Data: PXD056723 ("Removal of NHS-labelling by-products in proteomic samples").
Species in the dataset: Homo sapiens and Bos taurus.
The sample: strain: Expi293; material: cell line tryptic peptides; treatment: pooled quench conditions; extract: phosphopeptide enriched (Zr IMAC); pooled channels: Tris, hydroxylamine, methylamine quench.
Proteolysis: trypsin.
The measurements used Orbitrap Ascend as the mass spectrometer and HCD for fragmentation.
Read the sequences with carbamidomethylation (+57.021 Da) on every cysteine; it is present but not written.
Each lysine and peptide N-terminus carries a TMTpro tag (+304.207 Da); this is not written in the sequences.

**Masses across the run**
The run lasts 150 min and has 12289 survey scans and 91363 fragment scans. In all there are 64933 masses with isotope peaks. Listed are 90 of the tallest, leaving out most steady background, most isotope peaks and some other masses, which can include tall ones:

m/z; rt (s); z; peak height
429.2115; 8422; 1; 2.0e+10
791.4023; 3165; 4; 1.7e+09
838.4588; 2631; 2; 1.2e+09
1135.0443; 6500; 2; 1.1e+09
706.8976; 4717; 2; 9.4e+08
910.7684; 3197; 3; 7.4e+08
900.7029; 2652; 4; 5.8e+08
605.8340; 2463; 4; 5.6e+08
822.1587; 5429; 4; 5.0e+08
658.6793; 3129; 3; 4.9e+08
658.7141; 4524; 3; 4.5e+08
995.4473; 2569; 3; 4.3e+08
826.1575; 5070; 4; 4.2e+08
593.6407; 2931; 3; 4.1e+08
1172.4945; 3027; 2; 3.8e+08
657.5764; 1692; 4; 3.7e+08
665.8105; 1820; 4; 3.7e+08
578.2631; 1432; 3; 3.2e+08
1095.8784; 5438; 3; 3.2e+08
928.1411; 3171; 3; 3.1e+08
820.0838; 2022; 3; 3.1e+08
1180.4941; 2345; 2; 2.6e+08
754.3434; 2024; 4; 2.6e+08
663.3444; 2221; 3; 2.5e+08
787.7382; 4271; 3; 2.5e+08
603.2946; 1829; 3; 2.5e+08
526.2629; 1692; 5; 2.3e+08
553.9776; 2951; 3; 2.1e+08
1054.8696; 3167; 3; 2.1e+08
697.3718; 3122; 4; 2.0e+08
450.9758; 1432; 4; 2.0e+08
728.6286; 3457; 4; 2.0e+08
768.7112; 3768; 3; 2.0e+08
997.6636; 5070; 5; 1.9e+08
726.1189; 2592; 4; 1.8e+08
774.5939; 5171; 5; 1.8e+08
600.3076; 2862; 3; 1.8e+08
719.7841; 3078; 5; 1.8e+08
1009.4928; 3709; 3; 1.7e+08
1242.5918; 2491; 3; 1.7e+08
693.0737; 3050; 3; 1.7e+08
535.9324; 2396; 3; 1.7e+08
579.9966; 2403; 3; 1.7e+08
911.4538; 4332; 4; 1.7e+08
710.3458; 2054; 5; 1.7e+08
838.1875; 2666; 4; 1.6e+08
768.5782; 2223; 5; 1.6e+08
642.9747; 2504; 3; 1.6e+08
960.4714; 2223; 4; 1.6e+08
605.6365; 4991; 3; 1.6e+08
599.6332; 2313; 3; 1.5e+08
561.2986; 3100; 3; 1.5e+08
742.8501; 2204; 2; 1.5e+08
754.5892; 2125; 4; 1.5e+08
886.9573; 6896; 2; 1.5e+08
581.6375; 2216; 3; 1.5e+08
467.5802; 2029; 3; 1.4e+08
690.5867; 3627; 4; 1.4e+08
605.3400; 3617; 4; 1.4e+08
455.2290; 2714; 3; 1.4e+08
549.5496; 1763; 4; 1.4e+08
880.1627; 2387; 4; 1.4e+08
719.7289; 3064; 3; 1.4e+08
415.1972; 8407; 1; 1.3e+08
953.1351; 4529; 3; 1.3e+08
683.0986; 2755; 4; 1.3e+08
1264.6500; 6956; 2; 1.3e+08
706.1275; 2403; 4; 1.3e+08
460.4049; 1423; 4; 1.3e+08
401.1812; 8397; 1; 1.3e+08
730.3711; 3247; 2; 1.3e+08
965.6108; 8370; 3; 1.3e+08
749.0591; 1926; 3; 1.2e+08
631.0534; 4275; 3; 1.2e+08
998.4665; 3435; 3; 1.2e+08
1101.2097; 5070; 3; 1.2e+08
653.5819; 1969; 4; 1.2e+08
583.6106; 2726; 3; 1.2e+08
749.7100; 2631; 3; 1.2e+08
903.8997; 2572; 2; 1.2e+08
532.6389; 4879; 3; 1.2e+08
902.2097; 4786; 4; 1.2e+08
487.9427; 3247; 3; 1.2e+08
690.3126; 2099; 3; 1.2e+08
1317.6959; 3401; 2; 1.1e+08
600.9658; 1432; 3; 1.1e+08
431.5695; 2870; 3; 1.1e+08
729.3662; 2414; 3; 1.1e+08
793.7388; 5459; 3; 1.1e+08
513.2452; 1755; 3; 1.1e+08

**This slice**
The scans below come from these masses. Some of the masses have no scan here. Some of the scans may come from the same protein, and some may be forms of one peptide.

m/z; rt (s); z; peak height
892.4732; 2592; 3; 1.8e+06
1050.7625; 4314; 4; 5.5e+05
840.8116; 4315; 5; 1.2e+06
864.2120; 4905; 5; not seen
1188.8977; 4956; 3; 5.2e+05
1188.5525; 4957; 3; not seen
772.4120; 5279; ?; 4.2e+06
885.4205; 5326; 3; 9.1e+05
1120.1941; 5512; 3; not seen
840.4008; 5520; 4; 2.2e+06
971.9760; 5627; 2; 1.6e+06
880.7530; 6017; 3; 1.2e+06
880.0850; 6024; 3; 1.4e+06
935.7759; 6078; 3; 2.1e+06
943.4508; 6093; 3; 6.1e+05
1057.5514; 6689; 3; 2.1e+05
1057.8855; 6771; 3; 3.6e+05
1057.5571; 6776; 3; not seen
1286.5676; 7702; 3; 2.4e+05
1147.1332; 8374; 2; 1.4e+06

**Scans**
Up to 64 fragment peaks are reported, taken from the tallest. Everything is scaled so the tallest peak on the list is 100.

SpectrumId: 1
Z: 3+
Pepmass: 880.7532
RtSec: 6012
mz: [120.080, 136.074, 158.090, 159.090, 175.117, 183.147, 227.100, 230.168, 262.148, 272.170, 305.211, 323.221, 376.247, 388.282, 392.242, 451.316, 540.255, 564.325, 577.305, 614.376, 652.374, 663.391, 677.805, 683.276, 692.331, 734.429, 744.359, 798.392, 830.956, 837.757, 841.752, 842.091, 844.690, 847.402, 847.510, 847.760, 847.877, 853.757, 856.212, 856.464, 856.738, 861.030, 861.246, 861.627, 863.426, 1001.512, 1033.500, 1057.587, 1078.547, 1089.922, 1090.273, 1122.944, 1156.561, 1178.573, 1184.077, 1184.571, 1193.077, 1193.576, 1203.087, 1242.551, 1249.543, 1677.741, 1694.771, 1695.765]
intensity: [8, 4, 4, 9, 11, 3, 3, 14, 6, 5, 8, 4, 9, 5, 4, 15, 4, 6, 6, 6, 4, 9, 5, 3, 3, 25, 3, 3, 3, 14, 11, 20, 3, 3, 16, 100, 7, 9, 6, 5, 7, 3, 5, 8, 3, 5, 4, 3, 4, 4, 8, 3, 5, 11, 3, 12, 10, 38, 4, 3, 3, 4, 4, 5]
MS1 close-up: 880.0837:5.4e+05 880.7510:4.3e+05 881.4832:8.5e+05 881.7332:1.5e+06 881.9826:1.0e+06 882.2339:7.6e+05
Shortlist:
1) ATSVALPGWSPSETRSS[Phospho]FMSR picked at isotope +2 [less likely]
2) ATSVALPGWS[Phospho]PSETRSSFMSR picked at isotope +2 [less likely]
3) ATSVALPGWSPSETRS[Phospho]SFMSR picked at isotope +2 [less likely]
4) ATSVALPGWSPS[Phospho]ETRSSFMSR picked at isotope +2 [less likely]
Annotated peaks (best match): 734.429 (b5); 847.510 (b6); 175.117 (y1); 159.090 (imm W); 663.391 (b4); 376.247 (b1); 305.211 (tag ion); 120.080 (imm F); 564.325 (b3); 262.148 (y2); 540.255 (y4); 158.090 (y1-NH3)

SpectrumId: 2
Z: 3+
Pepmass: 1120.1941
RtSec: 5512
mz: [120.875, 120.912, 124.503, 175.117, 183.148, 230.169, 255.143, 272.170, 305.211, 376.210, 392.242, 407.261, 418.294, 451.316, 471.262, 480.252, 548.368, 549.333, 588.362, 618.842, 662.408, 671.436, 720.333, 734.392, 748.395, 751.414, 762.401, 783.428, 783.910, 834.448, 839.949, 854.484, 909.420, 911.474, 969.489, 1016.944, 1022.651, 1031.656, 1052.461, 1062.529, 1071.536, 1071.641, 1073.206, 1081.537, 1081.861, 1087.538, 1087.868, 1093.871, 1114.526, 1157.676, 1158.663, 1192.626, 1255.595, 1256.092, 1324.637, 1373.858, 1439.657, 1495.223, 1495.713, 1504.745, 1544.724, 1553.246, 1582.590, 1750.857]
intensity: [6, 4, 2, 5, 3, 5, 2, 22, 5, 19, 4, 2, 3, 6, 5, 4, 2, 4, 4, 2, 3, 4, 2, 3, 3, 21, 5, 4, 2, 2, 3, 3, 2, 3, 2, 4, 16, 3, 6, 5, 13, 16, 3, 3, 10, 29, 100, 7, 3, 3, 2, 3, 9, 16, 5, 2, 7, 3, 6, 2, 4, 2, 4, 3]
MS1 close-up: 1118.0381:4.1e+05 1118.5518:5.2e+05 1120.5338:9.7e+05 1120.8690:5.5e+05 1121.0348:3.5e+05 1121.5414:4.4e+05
Shortlist:
1) GREDVSNFDDEFTSEAPILT[Phospho]PPREPR [highly likely]
Annotated peaks: 1087.868 (prec-H3PO4^3+ iso1); 1087.538 (prec-H3PO4^3+); 272.170 (y2); 751.414 (y6); 376.210 (y6^2+); 1256.092 (b20-H3PO4^2+ iso1); 1255.595 (b20-H3PO4^2+); 1439.657 (b10); 1495.713 (b24-H3PO4^2+ iso1); 1052.461 (b16^2+); 175.117 (y1); 1324.637 (b9); 762.401 (b4); 1062.529 (b7); 305.211 (tag ion); 1016.944 (b15^2+); 480.252 (int(PPRE)); 734.392 (y6-NH3); 1495.223 (b24-H3PO4^2+); 911.474 (y16-H3PO4^2+); 1114.526 (prec-NH3^3+); 1157.676 (y10-H3PO4); 720.333 (b10^2+); 834.448 (y7-H3PO4); 255.143 (y2-NH3)

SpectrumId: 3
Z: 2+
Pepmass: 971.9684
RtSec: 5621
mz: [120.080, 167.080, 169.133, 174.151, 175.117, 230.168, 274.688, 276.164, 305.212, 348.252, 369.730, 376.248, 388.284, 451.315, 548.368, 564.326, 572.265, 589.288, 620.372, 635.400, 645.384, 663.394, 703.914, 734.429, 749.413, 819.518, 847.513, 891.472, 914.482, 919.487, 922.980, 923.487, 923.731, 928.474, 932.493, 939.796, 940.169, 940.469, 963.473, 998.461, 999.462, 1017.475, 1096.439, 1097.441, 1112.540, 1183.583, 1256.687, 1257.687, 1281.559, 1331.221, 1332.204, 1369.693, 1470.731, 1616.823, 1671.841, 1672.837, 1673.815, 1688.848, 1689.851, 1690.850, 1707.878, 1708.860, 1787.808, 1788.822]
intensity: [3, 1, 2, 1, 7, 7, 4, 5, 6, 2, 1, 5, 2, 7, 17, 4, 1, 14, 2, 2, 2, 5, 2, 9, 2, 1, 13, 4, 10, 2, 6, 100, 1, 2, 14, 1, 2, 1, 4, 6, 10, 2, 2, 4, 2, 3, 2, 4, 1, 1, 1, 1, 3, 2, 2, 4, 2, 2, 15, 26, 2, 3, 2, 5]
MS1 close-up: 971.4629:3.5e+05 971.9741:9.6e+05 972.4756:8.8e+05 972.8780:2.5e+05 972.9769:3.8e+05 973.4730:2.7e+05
Shortlist:
1) ATSVALPGWS[Phospho]PSETR [almost certain]
Annotated peaks: 589.288 (y5); 847.513 (b6); 734.429 (b5); 175.117 (y1); 998.461 (y9-H3PO4); 922.980 (prec-H3PO4^2+); 305.212 (tag ion); 276.164 (y2); 663.394 (b4); 376.248 (b1); 564.326 (b3); 1096.439 (y9); 348.252 (a1); 1256.687 (b10-H3PO4); 635.400 (a4); 645.384 (b4-H2O); 819.518 (a6); 572.265 (y5-NH3)

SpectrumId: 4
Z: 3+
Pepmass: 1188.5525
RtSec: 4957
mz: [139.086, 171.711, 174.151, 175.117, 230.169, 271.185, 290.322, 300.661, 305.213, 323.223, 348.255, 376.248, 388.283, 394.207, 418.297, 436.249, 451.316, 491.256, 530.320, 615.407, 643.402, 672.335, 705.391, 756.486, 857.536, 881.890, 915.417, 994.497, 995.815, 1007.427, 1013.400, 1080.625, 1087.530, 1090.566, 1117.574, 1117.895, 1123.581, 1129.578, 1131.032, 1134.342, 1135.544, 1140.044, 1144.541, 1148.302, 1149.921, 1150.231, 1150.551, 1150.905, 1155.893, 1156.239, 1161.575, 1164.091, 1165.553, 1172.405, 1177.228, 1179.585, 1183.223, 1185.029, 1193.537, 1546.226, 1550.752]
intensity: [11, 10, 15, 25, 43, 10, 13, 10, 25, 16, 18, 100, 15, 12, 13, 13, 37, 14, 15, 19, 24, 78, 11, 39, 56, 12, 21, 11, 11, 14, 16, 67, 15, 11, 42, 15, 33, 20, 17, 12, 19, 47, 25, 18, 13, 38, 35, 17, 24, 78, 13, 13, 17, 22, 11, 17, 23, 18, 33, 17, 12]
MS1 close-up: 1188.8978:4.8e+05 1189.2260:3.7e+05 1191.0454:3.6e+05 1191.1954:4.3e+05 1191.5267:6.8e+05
Shortlist:
1) APGLITPGS[Phospho]PPPAQQNQYVHISSS[Phospho]PQNTGR [more likely than not]
2) APGLITPGS[Phospho]PPPAQQNQYVHIS[Phospho]SSPQNTGR [less likely]
3) APGLITPGS[Phospho]PPPAQQNQYVHISS[Phospho]SPQNTGR [less likely]
Annotated peaks (best match): 376.248 (b1); 672.335 (y6); 1080.625 (b9-H3PO4); 857.536 (b6); 756.486 (b5); 1193.537 (y21^2+); 175.117 (y1); 1144.541 (y21-H3PO4^2+); 305.213 (tag ion); 643.402 (b4); 1155.893 (prec-H3PO4^3+); 915.417 (y9-H3PO4); 615.407 (a4); 348.255 (a1); 1185.029 (y21-NH3^2+); 1165.553 (y11-H3PO4); 1013.400 (y9); 530.320 (b3); 491.256 (int(PPPAQ)); 394.207 (int(PPAQ))

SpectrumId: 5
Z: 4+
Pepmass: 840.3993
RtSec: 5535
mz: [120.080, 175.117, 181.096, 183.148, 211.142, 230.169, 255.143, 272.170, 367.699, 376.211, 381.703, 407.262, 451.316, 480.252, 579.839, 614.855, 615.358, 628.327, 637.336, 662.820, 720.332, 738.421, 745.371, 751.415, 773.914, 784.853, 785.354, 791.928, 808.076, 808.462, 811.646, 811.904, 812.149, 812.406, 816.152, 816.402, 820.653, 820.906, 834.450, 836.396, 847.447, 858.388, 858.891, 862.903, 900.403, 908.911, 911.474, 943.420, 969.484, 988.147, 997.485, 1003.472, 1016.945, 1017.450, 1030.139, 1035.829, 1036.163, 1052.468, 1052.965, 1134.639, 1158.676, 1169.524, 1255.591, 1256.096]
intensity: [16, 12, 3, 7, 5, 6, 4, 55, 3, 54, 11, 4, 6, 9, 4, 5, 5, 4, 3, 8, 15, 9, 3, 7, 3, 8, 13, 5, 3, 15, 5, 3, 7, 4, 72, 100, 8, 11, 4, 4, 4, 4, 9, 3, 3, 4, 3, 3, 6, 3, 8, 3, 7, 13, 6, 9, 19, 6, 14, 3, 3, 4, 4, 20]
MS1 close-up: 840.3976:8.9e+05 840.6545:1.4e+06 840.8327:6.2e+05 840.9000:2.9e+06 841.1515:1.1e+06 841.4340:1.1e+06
The same neutral mass as scan 2, in a different charge state and at about the same time. Shared peaks include that scan's b10^2+, b15^2+, b16^2+, y1, y2, y6 and y6^2+.
Shortlist:
1) GREDVSNFDDEFTSEAPILT[Phospho]PPREPR [highly likely]
Annotated peaks: 272.170 (y2); 376.211 (y6^2+); 120.080 (imm F); 720.332 (b10^2+); 1052.965 (b16^2+ iso1); 1017.450 (b15^2+ iso1); 785.354 (b11^2+ iso1); 175.117 (y1); 381.703 (b4^2+); 480.252 (int(PPRE)); 784.853 (b11^2+); 662.820 (b9^2+); 1016.945 (b15^2+); 751.415 (y6); 1052.468 (b16^2+); 615.358 (y11-H3PO4^2+ iso1); 614.855 (y11-H3PO4^2+); 834.450 (y7-H3PO4); 255.143 (y2-NH3); 908.911 (b13^2+); 628.327 (y10^2+); 858.388 (b12^2+); 1255.591 (b20-H3PO4^2+); 637.336 (y5-NH3); 367.699 (y6-NH3^2+); 745.371 (b4-NH3); 943.420 (b14-H2O^2+); 900.403 (b13-NH3^2+); 911.474 (y16-H3PO4^2+)

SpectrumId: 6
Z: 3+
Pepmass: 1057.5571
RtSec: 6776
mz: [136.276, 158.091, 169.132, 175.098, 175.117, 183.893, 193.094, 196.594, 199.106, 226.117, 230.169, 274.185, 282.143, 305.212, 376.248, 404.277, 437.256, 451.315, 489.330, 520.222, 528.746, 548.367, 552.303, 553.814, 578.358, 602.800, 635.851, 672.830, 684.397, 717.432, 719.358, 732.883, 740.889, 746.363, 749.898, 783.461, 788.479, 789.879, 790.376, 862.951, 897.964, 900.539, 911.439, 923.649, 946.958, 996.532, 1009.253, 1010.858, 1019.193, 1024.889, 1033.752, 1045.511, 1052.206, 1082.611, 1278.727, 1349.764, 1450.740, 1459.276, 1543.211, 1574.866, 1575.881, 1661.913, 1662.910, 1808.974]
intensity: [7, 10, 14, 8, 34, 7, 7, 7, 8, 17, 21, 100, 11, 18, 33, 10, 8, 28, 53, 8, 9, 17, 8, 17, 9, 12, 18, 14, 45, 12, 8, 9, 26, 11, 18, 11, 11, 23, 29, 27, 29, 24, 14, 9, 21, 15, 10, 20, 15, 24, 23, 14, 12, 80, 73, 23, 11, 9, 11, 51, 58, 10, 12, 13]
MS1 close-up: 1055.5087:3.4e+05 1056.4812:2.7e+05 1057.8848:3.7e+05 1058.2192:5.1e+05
Shortlist:
1) AIPTVNHS[Phospho]GTFSPQAPVPTTVPVVDVR [highly likely]
Annotated peaks: 274.185 (y2); 1082.611 (y10); 1278.727 (y12); 1575.881 (y15 iso1); 489.330 (b2); 1574.866 (y15); 684.397 (y6); 175.117 (y1); 376.248 (b1); 790.376 (b12-NH3^2+); 897.964 (b15-H3PO4^2+); 900.539 (b6); 1024.889 (prec-H3PO4^3+); 1349.764 (y13); 789.879 (b12-H2O^2+); 946.958 (b15^2+); 305.212 (tag ion); 749.898 (b12-H3PO4^2+); 226.117 (int(PQ)); 553.814 (b8-H3PO4^2+); 672.830 (b10-H2O^2+); 911.439 (b14^2+); 1808.974 (y17); 602.800 (b8^2+); 1662.910 (y16 iso1); 746.363 (b11-H2O^2+); 783.461 (y7); 158.091 (y1-NH3); 1661.913 (y16); 199.106 (int(PT))

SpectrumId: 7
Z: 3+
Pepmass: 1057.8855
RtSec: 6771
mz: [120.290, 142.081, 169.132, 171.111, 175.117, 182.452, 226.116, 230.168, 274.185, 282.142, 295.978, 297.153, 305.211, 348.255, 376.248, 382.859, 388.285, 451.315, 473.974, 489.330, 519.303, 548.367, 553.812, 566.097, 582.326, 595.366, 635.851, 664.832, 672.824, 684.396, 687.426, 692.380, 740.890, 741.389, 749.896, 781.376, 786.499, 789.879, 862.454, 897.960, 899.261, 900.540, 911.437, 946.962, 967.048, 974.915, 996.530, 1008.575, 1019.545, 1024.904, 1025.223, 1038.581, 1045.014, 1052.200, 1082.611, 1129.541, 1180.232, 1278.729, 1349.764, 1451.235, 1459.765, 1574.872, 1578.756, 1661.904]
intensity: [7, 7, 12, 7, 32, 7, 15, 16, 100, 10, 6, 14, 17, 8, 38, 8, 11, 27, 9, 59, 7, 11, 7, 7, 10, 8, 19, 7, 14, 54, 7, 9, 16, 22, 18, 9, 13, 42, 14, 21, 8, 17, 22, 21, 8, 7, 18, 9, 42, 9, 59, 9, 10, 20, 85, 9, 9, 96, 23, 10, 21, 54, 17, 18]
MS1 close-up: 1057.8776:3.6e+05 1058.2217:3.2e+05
Shortlist:
1) AIPTVNHS[Phospho]GTFSPQAPVPTTVPVVDVR picked at isotope +1 [almost certain]
Annotated peaks: 274.185 (y2); 1278.729 (y12); 1082.611 (y10); 489.330 (b2); 684.396 (y6); 1574.872 (y15); 789.879 (b12-H2O^2+); 376.248 (b1); 175.117 (y1); 1349.764 (y13); 911.437 (b14^2+); 946.962 (b15^2+); 897.960 (b15-H3PO4^2+); 749.896 (b12-H3PO4^2+); 1661.904 (y16); 900.540 (b6); 1578.756 (b12-H2O); 305.211 (tag ion); 226.116 (int(PQ)); 297.153 (int(PQA)); 672.824 (b10-H2O^2+); 862.454 (b14-H3PO4^2+); 786.499 (b5); 1045.014 (b17^2+); 582.326 (b9-H3PO4^2+); 348.255 (a1); 553.812 (b8-H3PO4^2+); 519.303 (b7^2+); 687.426 (b4)

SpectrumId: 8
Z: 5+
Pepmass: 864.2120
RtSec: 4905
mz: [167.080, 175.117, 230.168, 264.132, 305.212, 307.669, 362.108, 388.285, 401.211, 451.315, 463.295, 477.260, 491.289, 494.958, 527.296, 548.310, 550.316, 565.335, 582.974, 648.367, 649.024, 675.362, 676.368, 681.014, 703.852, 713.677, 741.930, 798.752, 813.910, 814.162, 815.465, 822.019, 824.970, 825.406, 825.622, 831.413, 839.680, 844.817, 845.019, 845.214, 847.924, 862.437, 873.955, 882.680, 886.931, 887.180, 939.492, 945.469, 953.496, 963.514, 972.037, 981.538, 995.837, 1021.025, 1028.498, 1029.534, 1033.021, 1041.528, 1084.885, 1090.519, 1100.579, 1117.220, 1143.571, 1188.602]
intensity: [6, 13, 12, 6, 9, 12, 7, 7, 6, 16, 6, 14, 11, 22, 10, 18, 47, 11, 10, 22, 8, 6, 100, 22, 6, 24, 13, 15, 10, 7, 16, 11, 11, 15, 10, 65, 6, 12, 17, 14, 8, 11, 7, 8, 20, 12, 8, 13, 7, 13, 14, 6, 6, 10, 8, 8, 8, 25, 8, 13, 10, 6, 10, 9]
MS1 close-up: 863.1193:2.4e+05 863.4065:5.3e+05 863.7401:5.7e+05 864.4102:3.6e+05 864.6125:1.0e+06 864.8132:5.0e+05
Shortlist: no confident match

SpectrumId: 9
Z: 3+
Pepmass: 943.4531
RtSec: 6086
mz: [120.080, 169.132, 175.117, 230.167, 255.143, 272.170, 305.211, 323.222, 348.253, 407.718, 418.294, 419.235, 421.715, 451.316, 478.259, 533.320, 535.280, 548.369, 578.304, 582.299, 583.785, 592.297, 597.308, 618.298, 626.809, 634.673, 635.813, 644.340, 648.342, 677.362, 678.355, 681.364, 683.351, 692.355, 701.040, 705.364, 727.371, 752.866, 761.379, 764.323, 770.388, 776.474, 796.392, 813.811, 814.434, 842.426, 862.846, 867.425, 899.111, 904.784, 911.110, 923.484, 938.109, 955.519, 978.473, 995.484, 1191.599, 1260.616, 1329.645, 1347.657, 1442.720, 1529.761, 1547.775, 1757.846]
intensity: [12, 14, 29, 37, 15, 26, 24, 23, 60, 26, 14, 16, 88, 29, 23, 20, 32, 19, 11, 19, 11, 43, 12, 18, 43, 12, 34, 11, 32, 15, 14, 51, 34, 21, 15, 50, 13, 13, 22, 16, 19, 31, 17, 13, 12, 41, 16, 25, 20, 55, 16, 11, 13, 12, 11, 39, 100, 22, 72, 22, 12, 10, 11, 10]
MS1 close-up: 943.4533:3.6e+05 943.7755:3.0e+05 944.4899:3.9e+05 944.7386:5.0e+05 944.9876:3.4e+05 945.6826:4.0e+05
Shortlist:
1) LDDGHLNNSLSS[Phospho]PVQADVYFPR [highly likely]
Annotated peaks: 1191.599 (y10); 421.715 (b5^2+); 681.364 (y5); 705.364 (b4); 592.297 (b8^2+); 626.809 (b9-H2O^2+); 842.426 (b5); 995.484 (y8); 683.351 (b10-H2O^2+); 635.813 (b9^2+); 648.342 (b3); 535.280 (b7^2+); 175.117 (y1); 272.170 (y2); 867.425 (y7); 305.211 (tag ion); 478.259 (b6^2+); 1347.657 (y12-H3PO4); 1260.616 (y11-H3PO4); 692.355 (b10^2+); 533.320 (b2); 582.299 (y4); 770.388 (b12-H3PO4^2+); 796.392 (y6); 419.235 (y3); 255.143 (y2-NH3); 418.294 (b1); 814.434 (a5); 120.080 (imm F); 955.519 (b6); 1547.775 (y14-H3PO4); 583.785 (b8-NH3^2+)

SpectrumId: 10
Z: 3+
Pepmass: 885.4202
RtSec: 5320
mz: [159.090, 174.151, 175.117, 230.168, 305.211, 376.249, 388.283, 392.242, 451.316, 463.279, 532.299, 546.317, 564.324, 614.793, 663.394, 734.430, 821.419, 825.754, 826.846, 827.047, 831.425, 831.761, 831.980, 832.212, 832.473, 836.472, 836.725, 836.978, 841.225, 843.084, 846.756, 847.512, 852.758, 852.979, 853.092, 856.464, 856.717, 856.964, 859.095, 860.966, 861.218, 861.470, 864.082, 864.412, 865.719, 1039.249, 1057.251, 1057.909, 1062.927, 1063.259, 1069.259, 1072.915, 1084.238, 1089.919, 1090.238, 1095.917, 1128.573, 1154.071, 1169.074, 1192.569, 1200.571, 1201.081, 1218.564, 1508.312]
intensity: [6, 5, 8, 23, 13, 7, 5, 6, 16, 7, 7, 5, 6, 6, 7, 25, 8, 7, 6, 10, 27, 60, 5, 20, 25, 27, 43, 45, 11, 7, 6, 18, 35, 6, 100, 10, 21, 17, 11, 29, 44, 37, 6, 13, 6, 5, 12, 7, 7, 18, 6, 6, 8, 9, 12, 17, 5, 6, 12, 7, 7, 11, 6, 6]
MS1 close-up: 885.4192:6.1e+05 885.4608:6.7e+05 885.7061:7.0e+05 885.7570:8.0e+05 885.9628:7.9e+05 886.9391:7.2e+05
Shortlist:
1) ATSVALPGWS[Phospho]PSETRSSFM[Oxidation]SR [less likely]
2) ATSVALPGWSPSETRS[Phospho]SFM[Oxidation]SR [less likely]
3) ATSVALPGWSPSETRSS[Phospho]FM[Oxidation]SR [less likely]
4) ATSVALPGWSPSETRSSFM[Oxidation]S[Phospho]R [less likely]
Annotated peaks (best match): 853.092 (prec-H3PO4^3+ iso1); 852.758 (prec-H3PO4^3+); 734.430 (b5); 847.512 (b6); 864.412 (prec-CH4SO^3+ iso1); 305.211 (tag ion); 175.117 (y1); 663.394 (b4); 376.249 (b1); 564.324 (b3); 864.082 (prec-CH4SO^3+); 159.090 (imm W); 546.317 (b3-H2O)

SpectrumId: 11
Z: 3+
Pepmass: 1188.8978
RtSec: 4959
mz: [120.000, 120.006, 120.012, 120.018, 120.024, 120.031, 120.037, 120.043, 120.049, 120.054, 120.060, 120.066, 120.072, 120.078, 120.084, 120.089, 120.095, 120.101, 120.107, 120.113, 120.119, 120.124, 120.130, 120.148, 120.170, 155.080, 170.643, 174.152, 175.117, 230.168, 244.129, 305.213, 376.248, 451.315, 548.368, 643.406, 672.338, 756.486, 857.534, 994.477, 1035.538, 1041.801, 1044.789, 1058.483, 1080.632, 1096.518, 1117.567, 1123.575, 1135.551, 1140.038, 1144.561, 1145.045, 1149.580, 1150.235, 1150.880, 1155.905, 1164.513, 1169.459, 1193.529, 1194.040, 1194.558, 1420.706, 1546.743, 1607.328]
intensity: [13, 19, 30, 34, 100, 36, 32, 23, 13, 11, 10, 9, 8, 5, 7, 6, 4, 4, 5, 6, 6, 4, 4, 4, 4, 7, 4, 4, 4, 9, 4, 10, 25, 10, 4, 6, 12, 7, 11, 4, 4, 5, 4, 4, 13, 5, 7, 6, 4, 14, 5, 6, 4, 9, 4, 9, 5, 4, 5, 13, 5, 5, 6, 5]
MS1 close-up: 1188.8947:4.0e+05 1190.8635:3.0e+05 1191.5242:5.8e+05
Shortlist:
1) APGLITPGS[Phospho]PPPAQQNQYVHISSS[Phospho]PQNTGR picked at isotope +1 [about even]
2) APGLITPGS[Phospho]PPPAQQNQYVHIS[Phospho]SSPQNTGR picked at isotope +1 [less likely]
3) APGLITPGS[Phospho]PPPAQQNQYVHISS[Phospho]SPQNTGR picked at isotope +1 [less likely]
Annotated peaks (best match): 376.248 (b1); 1080.632 (b9-H3PO4); 1194.040 (y21^2+ iso1); 672.338 (y6); 857.534 (b6); 305.213 (tag ion); 1155.905 (prec-H3PO4^3+); 756.486 (b5); 643.406 (b4); 1193.529 (y21^2+); 1144.561 (y21-H3PO4^2+); 175.117 (y1)

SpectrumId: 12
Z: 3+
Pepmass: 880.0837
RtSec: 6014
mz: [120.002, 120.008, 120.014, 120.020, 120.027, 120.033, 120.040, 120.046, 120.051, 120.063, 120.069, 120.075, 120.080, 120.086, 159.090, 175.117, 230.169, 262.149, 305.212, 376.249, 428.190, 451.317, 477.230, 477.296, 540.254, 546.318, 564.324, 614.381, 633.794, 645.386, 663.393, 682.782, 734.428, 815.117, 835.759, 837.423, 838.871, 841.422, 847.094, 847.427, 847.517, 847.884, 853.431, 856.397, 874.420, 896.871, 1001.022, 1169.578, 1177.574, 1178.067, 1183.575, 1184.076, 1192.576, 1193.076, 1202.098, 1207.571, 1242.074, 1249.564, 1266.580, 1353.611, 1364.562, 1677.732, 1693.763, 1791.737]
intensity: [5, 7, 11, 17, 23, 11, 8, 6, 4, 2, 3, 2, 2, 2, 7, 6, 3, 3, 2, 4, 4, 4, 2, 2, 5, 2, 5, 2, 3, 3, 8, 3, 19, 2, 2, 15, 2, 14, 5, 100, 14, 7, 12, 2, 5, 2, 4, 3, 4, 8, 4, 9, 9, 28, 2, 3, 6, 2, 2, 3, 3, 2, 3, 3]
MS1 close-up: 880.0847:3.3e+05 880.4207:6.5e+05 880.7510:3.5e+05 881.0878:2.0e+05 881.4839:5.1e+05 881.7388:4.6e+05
Relative to scan 3, the neutral mass is about 695.31 Da heavier. Recurring here: scan 3's b1, b3, b4, b5, b6 and y1. Moved by the same mass: scan 3's y9 to 1791.737 (y15 here).
Shortlist:
1) ATSVALPGWSPSETRSS[Phospho]FMSR [about even]
2) ATSVALPGWSPSETRS[Phospho]SFMSR [less likely]
3) ATSVALPGWSPSET[Phospho]RSSFMSR [less likely]
4) ATSVALPGWSPS[Phospho]ETRSSFMSR [less likely]
Annotated peaks (best match): 847.427 (prec-H3PO4^3+); 734.428 (b5); 847.517 (b6); 1184.076 (b20-H3PO4^2+ iso1); 663.393 (b4); 159.090 (imm W); 175.117 (y1); 564.324 (b3); 540.254 (y4); 874.420 (prec-NH3^3+); 1183.575 (b20-H3PO4^2+); 376.249 (b1); 428.190 (int(PGWS)); 1001.022 (b17-H3PO4^2+); 633.794 (y11-H3PO4^2+); 682.782 (y11^2+); 1364.562 (y11); 1353.611 (y12-H3PO4); 645.386 (b4-H2O); 1693.763 (y15-H3PO4); 262.149 (y2); 1791.737 (y15); 305.212 (tag ion); 1266.580 (y11-H3PO4); 120.080 (imm F); 477.230 (y8-H3PO4^2+); 477.296 (b2); 546.318 (b3-H2O)

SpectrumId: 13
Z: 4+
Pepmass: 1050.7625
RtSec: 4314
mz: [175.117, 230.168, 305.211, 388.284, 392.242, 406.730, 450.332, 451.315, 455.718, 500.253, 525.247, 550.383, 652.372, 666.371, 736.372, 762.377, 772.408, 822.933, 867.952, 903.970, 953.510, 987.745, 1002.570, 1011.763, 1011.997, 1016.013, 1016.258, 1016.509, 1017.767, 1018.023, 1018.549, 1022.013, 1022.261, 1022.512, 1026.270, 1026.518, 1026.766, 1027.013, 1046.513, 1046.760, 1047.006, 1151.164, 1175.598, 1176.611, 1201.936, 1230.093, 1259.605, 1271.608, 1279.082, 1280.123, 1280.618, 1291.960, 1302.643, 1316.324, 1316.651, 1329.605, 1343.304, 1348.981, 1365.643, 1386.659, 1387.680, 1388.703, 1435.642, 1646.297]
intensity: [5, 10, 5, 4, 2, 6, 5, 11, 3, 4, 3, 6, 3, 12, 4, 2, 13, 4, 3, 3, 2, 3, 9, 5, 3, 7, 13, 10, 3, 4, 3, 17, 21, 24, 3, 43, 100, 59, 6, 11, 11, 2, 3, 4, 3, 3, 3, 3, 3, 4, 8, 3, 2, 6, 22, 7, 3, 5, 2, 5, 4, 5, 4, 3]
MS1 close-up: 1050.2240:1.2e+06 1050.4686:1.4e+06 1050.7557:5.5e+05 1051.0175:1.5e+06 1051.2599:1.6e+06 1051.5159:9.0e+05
Shortlist:
1) SQSEYKPDTPQSGLEYSGIQELEDRRS[Phospho]QQR [highly likely]
Annotated peaks: 772.408 (b8^2+); 666.371 (b6^2+); 1046.760 (prec-NH3^4+ iso1); 1047.006 (prec-NH3^4+ iso2); 1280.618 (y22-H3PO4^2+ iso1); 406.730 (y6-H3PO4^2+); 1046.513 (prec-NH3^4+); 175.117 (y1); 305.211 (tag ion); 500.253 (y4-H3PO4); 736.372 (b4); 1280.123 (y22-H3PO4^2+); 822.933 (b9^2+); 455.718 (y6^2+); 1026.270 (prec-H3PO4^4+); 392.242 (b1)

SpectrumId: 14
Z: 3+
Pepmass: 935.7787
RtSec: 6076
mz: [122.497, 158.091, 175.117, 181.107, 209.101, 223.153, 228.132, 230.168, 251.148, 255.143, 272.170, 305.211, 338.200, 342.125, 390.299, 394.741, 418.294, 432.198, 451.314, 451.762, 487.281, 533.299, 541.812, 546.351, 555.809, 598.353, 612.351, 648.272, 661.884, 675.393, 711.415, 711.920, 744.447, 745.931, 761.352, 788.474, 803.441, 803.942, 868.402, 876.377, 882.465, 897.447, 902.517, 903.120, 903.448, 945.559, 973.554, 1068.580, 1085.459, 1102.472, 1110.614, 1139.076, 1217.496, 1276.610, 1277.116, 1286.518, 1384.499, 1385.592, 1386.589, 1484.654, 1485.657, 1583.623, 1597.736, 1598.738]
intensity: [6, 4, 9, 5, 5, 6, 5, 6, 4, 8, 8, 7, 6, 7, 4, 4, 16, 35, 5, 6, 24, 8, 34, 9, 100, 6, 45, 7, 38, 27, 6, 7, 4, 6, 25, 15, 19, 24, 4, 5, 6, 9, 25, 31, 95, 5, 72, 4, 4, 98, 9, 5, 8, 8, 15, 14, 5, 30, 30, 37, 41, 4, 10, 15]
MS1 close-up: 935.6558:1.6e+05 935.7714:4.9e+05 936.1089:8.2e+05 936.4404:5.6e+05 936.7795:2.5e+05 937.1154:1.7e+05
Shortlist:
1) LQELNAHIVVS[Phospho]DPEDITDCPR [almost certain]
Annotated peaks: 555.809 (b7^2+); 1102.472 (y9); 903.448 (prec-H3PO4^3+ iso1); 973.554 (b6); 612.351 (b8^2+); 1485.657 (y13-H3PO4 iso1); 661.884 (b9^2+); 1484.654 (y13-H3PO4); 432.198 (y3); 903.120 (prec-H3PO4^3+); 1386.589 (y12-H3PO4 iso1); 1385.592 (y12-H3PO4); 675.393 (b3); 902.517 (b5); 761.352 (y6); 803.942 (b12-H3PO4^2+ iso1); 803.441 (b12-H3PO4^2+); 418.294 (b1); 788.474 (b4); 1598.738 (y14-H3PO4 iso1); 1286.518 (y11-H3PO4); 1597.736 (y14-H3PO4); 1110.614 (b7); 546.351 (b2); 175.117 (y1); 272.170 (y2); 1217.496 (y10); 255.143 (y2-NH3); 648.272 (y5); 342.125 (int(DPE)); 711.920 (b10^2+ iso1); 305.211 (tag ion); 223.153 (int(HI-CO)); 745.931 (b11-H3PO4^2+); 711.415 (b10^2+); 876.377 (y7); 1384.499 (y11); 945.559 (a6); 228.132 (int(LN)); 181.107 (int(AH-CO)); 209.101 (int(AH)); 251.148 (int(HI)); 158.091 (y1-NH3); 390.299 (a1)

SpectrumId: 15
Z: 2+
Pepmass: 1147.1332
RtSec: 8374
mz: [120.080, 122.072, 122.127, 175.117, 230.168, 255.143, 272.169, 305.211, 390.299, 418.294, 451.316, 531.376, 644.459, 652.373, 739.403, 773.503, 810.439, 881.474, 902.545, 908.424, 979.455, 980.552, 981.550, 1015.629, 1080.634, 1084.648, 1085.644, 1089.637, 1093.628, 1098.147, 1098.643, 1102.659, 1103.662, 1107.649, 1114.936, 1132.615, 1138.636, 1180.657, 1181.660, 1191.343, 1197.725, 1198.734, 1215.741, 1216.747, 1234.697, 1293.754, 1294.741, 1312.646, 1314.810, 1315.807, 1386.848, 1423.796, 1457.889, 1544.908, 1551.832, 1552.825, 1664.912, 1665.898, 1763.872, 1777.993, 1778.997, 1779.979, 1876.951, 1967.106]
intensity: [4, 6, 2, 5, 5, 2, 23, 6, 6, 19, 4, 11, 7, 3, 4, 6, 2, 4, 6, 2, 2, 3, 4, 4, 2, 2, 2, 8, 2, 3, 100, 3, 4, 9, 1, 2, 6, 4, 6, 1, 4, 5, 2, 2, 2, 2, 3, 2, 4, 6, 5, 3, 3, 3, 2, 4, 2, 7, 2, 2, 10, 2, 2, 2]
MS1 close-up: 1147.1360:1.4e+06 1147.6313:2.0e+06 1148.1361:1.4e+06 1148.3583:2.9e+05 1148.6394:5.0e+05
Shortlist:
1) IIIEELSLVAASPTLS[Phospho]PR [more likely than not]
2) IIIEELSLVAAS[Phospho]PTLSPR [less likely]
3) IIIEELSLVAASPT[Phospho]LSPR [less likely]
Annotated peaks (best match): 272.169 (y2); 418.294 (b1); 531.376 (b2); 644.459 (b3); 1315.807 (b9 iso1); 390.299 (a1); 902.545 (b5); 773.503 (b4); 305.211 (tag ion); 175.117 (y1); 1198.734 (b8-H2O iso1); 1314.810 (b9); 1197.725 (b8-H2O); 881.474 (y9-H3PO4); 1103.662 (b7 iso1); 739.403 (y7-H3PO4); 1015.629 (b6); 1180.657 (y12-H3PO4); 981.550 (y10-H3PO4 iso1); 1102.659 (b7); 652.373 (y6-H3PO4); 1098.147 (prec-H3PO4^2+); 980.552 (y10-H3PO4); 1085.644 (b7-H2O iso1); 810.439 (y8-H3PO4); 1084.648 (b7-H2O); 979.455 (y9); 1777.993 (y17-H3PO4); 1216.747 (b8 iso1); 1215.741 (b8); 1093.628 (y11-H3PO4); 1551.832 (y15-H3PO4); 908.424 (y8); 1664.912 (y16-H3PO4); 255.143 (y2-NH3)

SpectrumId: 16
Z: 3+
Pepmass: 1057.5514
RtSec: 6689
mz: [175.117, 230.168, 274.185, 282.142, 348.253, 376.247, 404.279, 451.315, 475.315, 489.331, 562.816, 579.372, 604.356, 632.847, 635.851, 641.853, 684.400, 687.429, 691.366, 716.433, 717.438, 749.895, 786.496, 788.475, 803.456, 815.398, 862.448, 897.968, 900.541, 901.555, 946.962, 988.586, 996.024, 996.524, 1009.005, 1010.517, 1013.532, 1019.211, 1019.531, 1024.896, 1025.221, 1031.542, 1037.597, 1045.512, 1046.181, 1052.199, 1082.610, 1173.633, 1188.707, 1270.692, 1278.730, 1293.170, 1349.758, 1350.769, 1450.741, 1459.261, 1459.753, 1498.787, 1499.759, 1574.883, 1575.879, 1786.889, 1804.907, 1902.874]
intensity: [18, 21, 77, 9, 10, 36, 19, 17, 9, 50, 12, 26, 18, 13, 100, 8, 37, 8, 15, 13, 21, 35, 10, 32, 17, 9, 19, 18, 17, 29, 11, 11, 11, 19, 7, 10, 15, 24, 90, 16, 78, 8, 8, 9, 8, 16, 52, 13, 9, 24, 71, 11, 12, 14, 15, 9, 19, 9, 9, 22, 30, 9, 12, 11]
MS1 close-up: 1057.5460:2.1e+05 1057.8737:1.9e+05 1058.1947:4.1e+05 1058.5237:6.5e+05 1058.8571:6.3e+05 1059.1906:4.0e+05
Same precursor as scan 6. A modification may sit on another residue here, which would move the fragments between the two sites. Shared peaks include that scan's b15^2+, y1, y2, y6, y10, y12, y13 and y15.
Shortlist:
1) AIPTVNHSGTFS[Phospho]PQAPVPTTVPVVDVR [more likely than not]
2) AIPTVNHSGT[Phospho]FSPQAPVPTTVPVVDVR [less likely]
3) AIPTVNHS[Phospho]GTFSPQAPVPTTVPVVDVR [less likely]
Annotated peaks (best match): 274.185 (y2); 1278.730 (y12); 1082.610 (y10); 489.331 (b2); 684.400 (y6); 376.247 (b1); 749.895 (b12-H3PO4^2+); 1575.879 (y15 iso1); 1574.883 (y15); 862.448 (b14-H3PO4^2+); 996.524 (b17-H3PO4^2+ iso1); 897.968 (b15-H3PO4^2+); 175.117 (y1); 900.541 (b6); 1024.896 (prec-H3PO4^3+); 1350.769 (y13 iso1); 632.847 (b10-H2O^2+); 1349.758 (y13); 562.816 (b8^2+); 946.962 (b15^2+); 996.024 (b17-H3PO4^2+); 786.496 (b5); 348.253 (a1); 1037.597 (b7); 641.853 (b10^2+); 687.429 (b4)

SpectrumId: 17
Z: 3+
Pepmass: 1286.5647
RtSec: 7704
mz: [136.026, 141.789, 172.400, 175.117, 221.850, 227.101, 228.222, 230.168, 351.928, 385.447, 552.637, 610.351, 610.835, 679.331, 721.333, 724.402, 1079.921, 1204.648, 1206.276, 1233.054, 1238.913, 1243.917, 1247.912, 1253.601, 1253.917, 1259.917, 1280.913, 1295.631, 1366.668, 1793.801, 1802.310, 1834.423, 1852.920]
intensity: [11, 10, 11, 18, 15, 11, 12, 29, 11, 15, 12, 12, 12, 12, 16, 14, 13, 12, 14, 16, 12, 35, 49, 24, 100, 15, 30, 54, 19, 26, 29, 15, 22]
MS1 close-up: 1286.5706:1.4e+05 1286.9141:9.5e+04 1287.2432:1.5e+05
Shortlist:
1) EGMGYGDRTS[Phospho]TFCGTPEFLAPEVLTETSYTR picked at isotope +1 [less likely]
2) EGMGYGDRTST[Phospho]FCGTPEFLAPEVLTETSYTR picked at isotope +1 [less likely]
3) EGMGYGDRT[Phospho]STFCGTPEFLAPEVLTETSYTR picked at isotope +1 [less likely]
4) EGMGYGDRTSTFCGT[Phospho]PEFLAPEVLTETSYTR picked at isotope +1 [less likely]
Annotated peaks (best match): 1295.631 (y11); 1852.920 (y16); 1366.668 (y12); 175.117 (y1); 721.333 (b11-H3PO4^2+); 679.331 (b4)

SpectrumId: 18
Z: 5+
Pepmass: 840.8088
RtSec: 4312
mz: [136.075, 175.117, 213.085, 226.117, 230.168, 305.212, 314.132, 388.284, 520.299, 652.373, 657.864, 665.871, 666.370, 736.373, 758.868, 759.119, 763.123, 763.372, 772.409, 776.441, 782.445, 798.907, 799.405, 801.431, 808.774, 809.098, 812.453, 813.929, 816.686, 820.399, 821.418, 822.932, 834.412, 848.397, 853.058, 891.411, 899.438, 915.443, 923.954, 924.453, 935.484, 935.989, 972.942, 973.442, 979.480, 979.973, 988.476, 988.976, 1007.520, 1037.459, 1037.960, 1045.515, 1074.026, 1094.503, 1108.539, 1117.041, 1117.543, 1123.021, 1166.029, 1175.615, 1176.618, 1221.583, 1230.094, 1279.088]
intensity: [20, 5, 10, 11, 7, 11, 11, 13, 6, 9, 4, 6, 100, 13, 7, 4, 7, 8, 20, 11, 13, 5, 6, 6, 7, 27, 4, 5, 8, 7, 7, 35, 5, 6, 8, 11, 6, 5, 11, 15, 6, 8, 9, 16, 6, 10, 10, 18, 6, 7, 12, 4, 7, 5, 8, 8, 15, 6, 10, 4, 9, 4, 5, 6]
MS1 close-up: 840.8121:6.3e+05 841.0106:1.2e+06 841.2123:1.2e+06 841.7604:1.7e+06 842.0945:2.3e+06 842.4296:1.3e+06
The same neutral mass as scan 13, at another charge and at about the same time. The peaks in common include that scan's b4, b6^2+, b8^2+, b9^2+ and y1.
Shortlist:
1) SQSEYKPDTPQSGLEYSGIQELEDRRS[Phospho]QQR [highly likely]
Annotated peaks: 666.370 (b6^2+); 822.932 (b9^2+); 772.409 (b8^2+); 136.075 (imm Y); 988.976 (y16-H3PO4^2+ iso1); 973.442 (y15^2+ iso1); 1117.543 (y19-H3PO4^2+ iso1); 924.453 (y15-H3PO4^2+ iso1); 736.373 (b4); 1037.960 (y16^2+ iso1); 305.212 (tag ion); 314.132 (int(PDT)); 226.117 (int(PQ)); 923.954 (y15-H3PO4^2+); 891.411 (y14^2+); 988.476 (y16-H3PO4^2+); 1166.029 (y19^2+); 213.085 (int(PD)); 972.942 (y15^2+); 1117.041 (y19-H3PO4^2+); 935.989 (b11^2+ iso1); 1037.459 (y16^2+); 799.405 (y13-H3PO4^2+ iso1); 1007.520 (b13^2+); 520.299 (b2); 899.438 (b5); 935.484 (b11^2+); 813.929 (b9-H2O^2+); 175.117 (y1); 798.907 (y13-H3PO4^2+); 812.453 (y6-H3PO4)

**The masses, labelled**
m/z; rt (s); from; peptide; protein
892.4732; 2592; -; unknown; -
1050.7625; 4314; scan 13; SQSEYKPDTPQSGLEYSGIQELEDRRS[Phospho]QQR; PKN2
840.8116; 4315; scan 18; SQSEYKPDTPQSGLEYSGIQELEDRRS[Phospho]QQR; PKN2
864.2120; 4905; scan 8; unknown; -
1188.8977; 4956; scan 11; APGLITPGS[Phospho]PPPAQQNQYVHISSS[Phospho]PQNTGR picked at isotope +1 (only a guess); ATXN1, if the peptide is right
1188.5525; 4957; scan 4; APGLITPGS[Phospho]PPPAQQNQYVHISSS[Phospho]PQNTGR (site uncertain); ATXN1
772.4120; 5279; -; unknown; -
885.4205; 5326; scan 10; ATSVALPGWS[Phospho]PSETRSSFM[Oxidation]SR (only a guess); PKN2, if the peptide is right
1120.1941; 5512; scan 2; GREDVSNFDDEFTSEAPILT[Phospho]PPREPR; PKN2
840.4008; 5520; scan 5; GREDVSNFDDEFTSEAPILT[Phospho]PPREPR; PKN2
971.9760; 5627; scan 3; ATSVALPGWS[Phospho]PSETR; PKN2
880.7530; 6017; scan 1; ATSVALPGWSPSETRSS[Phospho]FMSR picked at isotope +2 (only a guess); PKN2, if the peptide is right
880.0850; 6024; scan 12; ATSVALPGWSPSETRSS[Phospho]FMSR (site uncertain); PKN2
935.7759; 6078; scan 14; LQELNAHIVVS[Phospho]DPEDITDCPR; PKN2
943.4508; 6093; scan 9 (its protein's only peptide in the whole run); LDDGHLNNSLSS[Phospho]PVQADVYFPR; LGALSL (rests on one peptide)
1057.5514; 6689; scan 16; AIPTVNHSGTFS[Phospho]PQAPVPTTVPVVDVR (site uncertain); PKN2
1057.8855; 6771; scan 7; AIPTVNHS[Phospho]GTFSPQAPVPTTVPVVDVR picked at isotope +1; PKN2
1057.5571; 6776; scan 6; AIPTVNHS[Phospho]GTFSPQAPVPTTVPVVDVR; PKN2
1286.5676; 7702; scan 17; EGMGYGDRTS[Phospho]TFCGTPEFLAPEVLTETSYTR picked at isotope +1 (only a guess); PKN2, if the peptide is right
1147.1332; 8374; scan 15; IIIEELSLVAASPTLS[Phospho]PR (site uncertain); PKN2

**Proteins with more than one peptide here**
- Scans 2, 3, 5, 6, 7, 12, 13, 14, 15, 16 and 18: 7 peptides of Serine/threonine-protein kinase N2 (PKN2, Q16513). These scans cover residues 100-120, 291-308, 351-371, 524-550, 620-649 and 939-964 of its 984 residues. Scans 1, 10 and 17 may belong here too.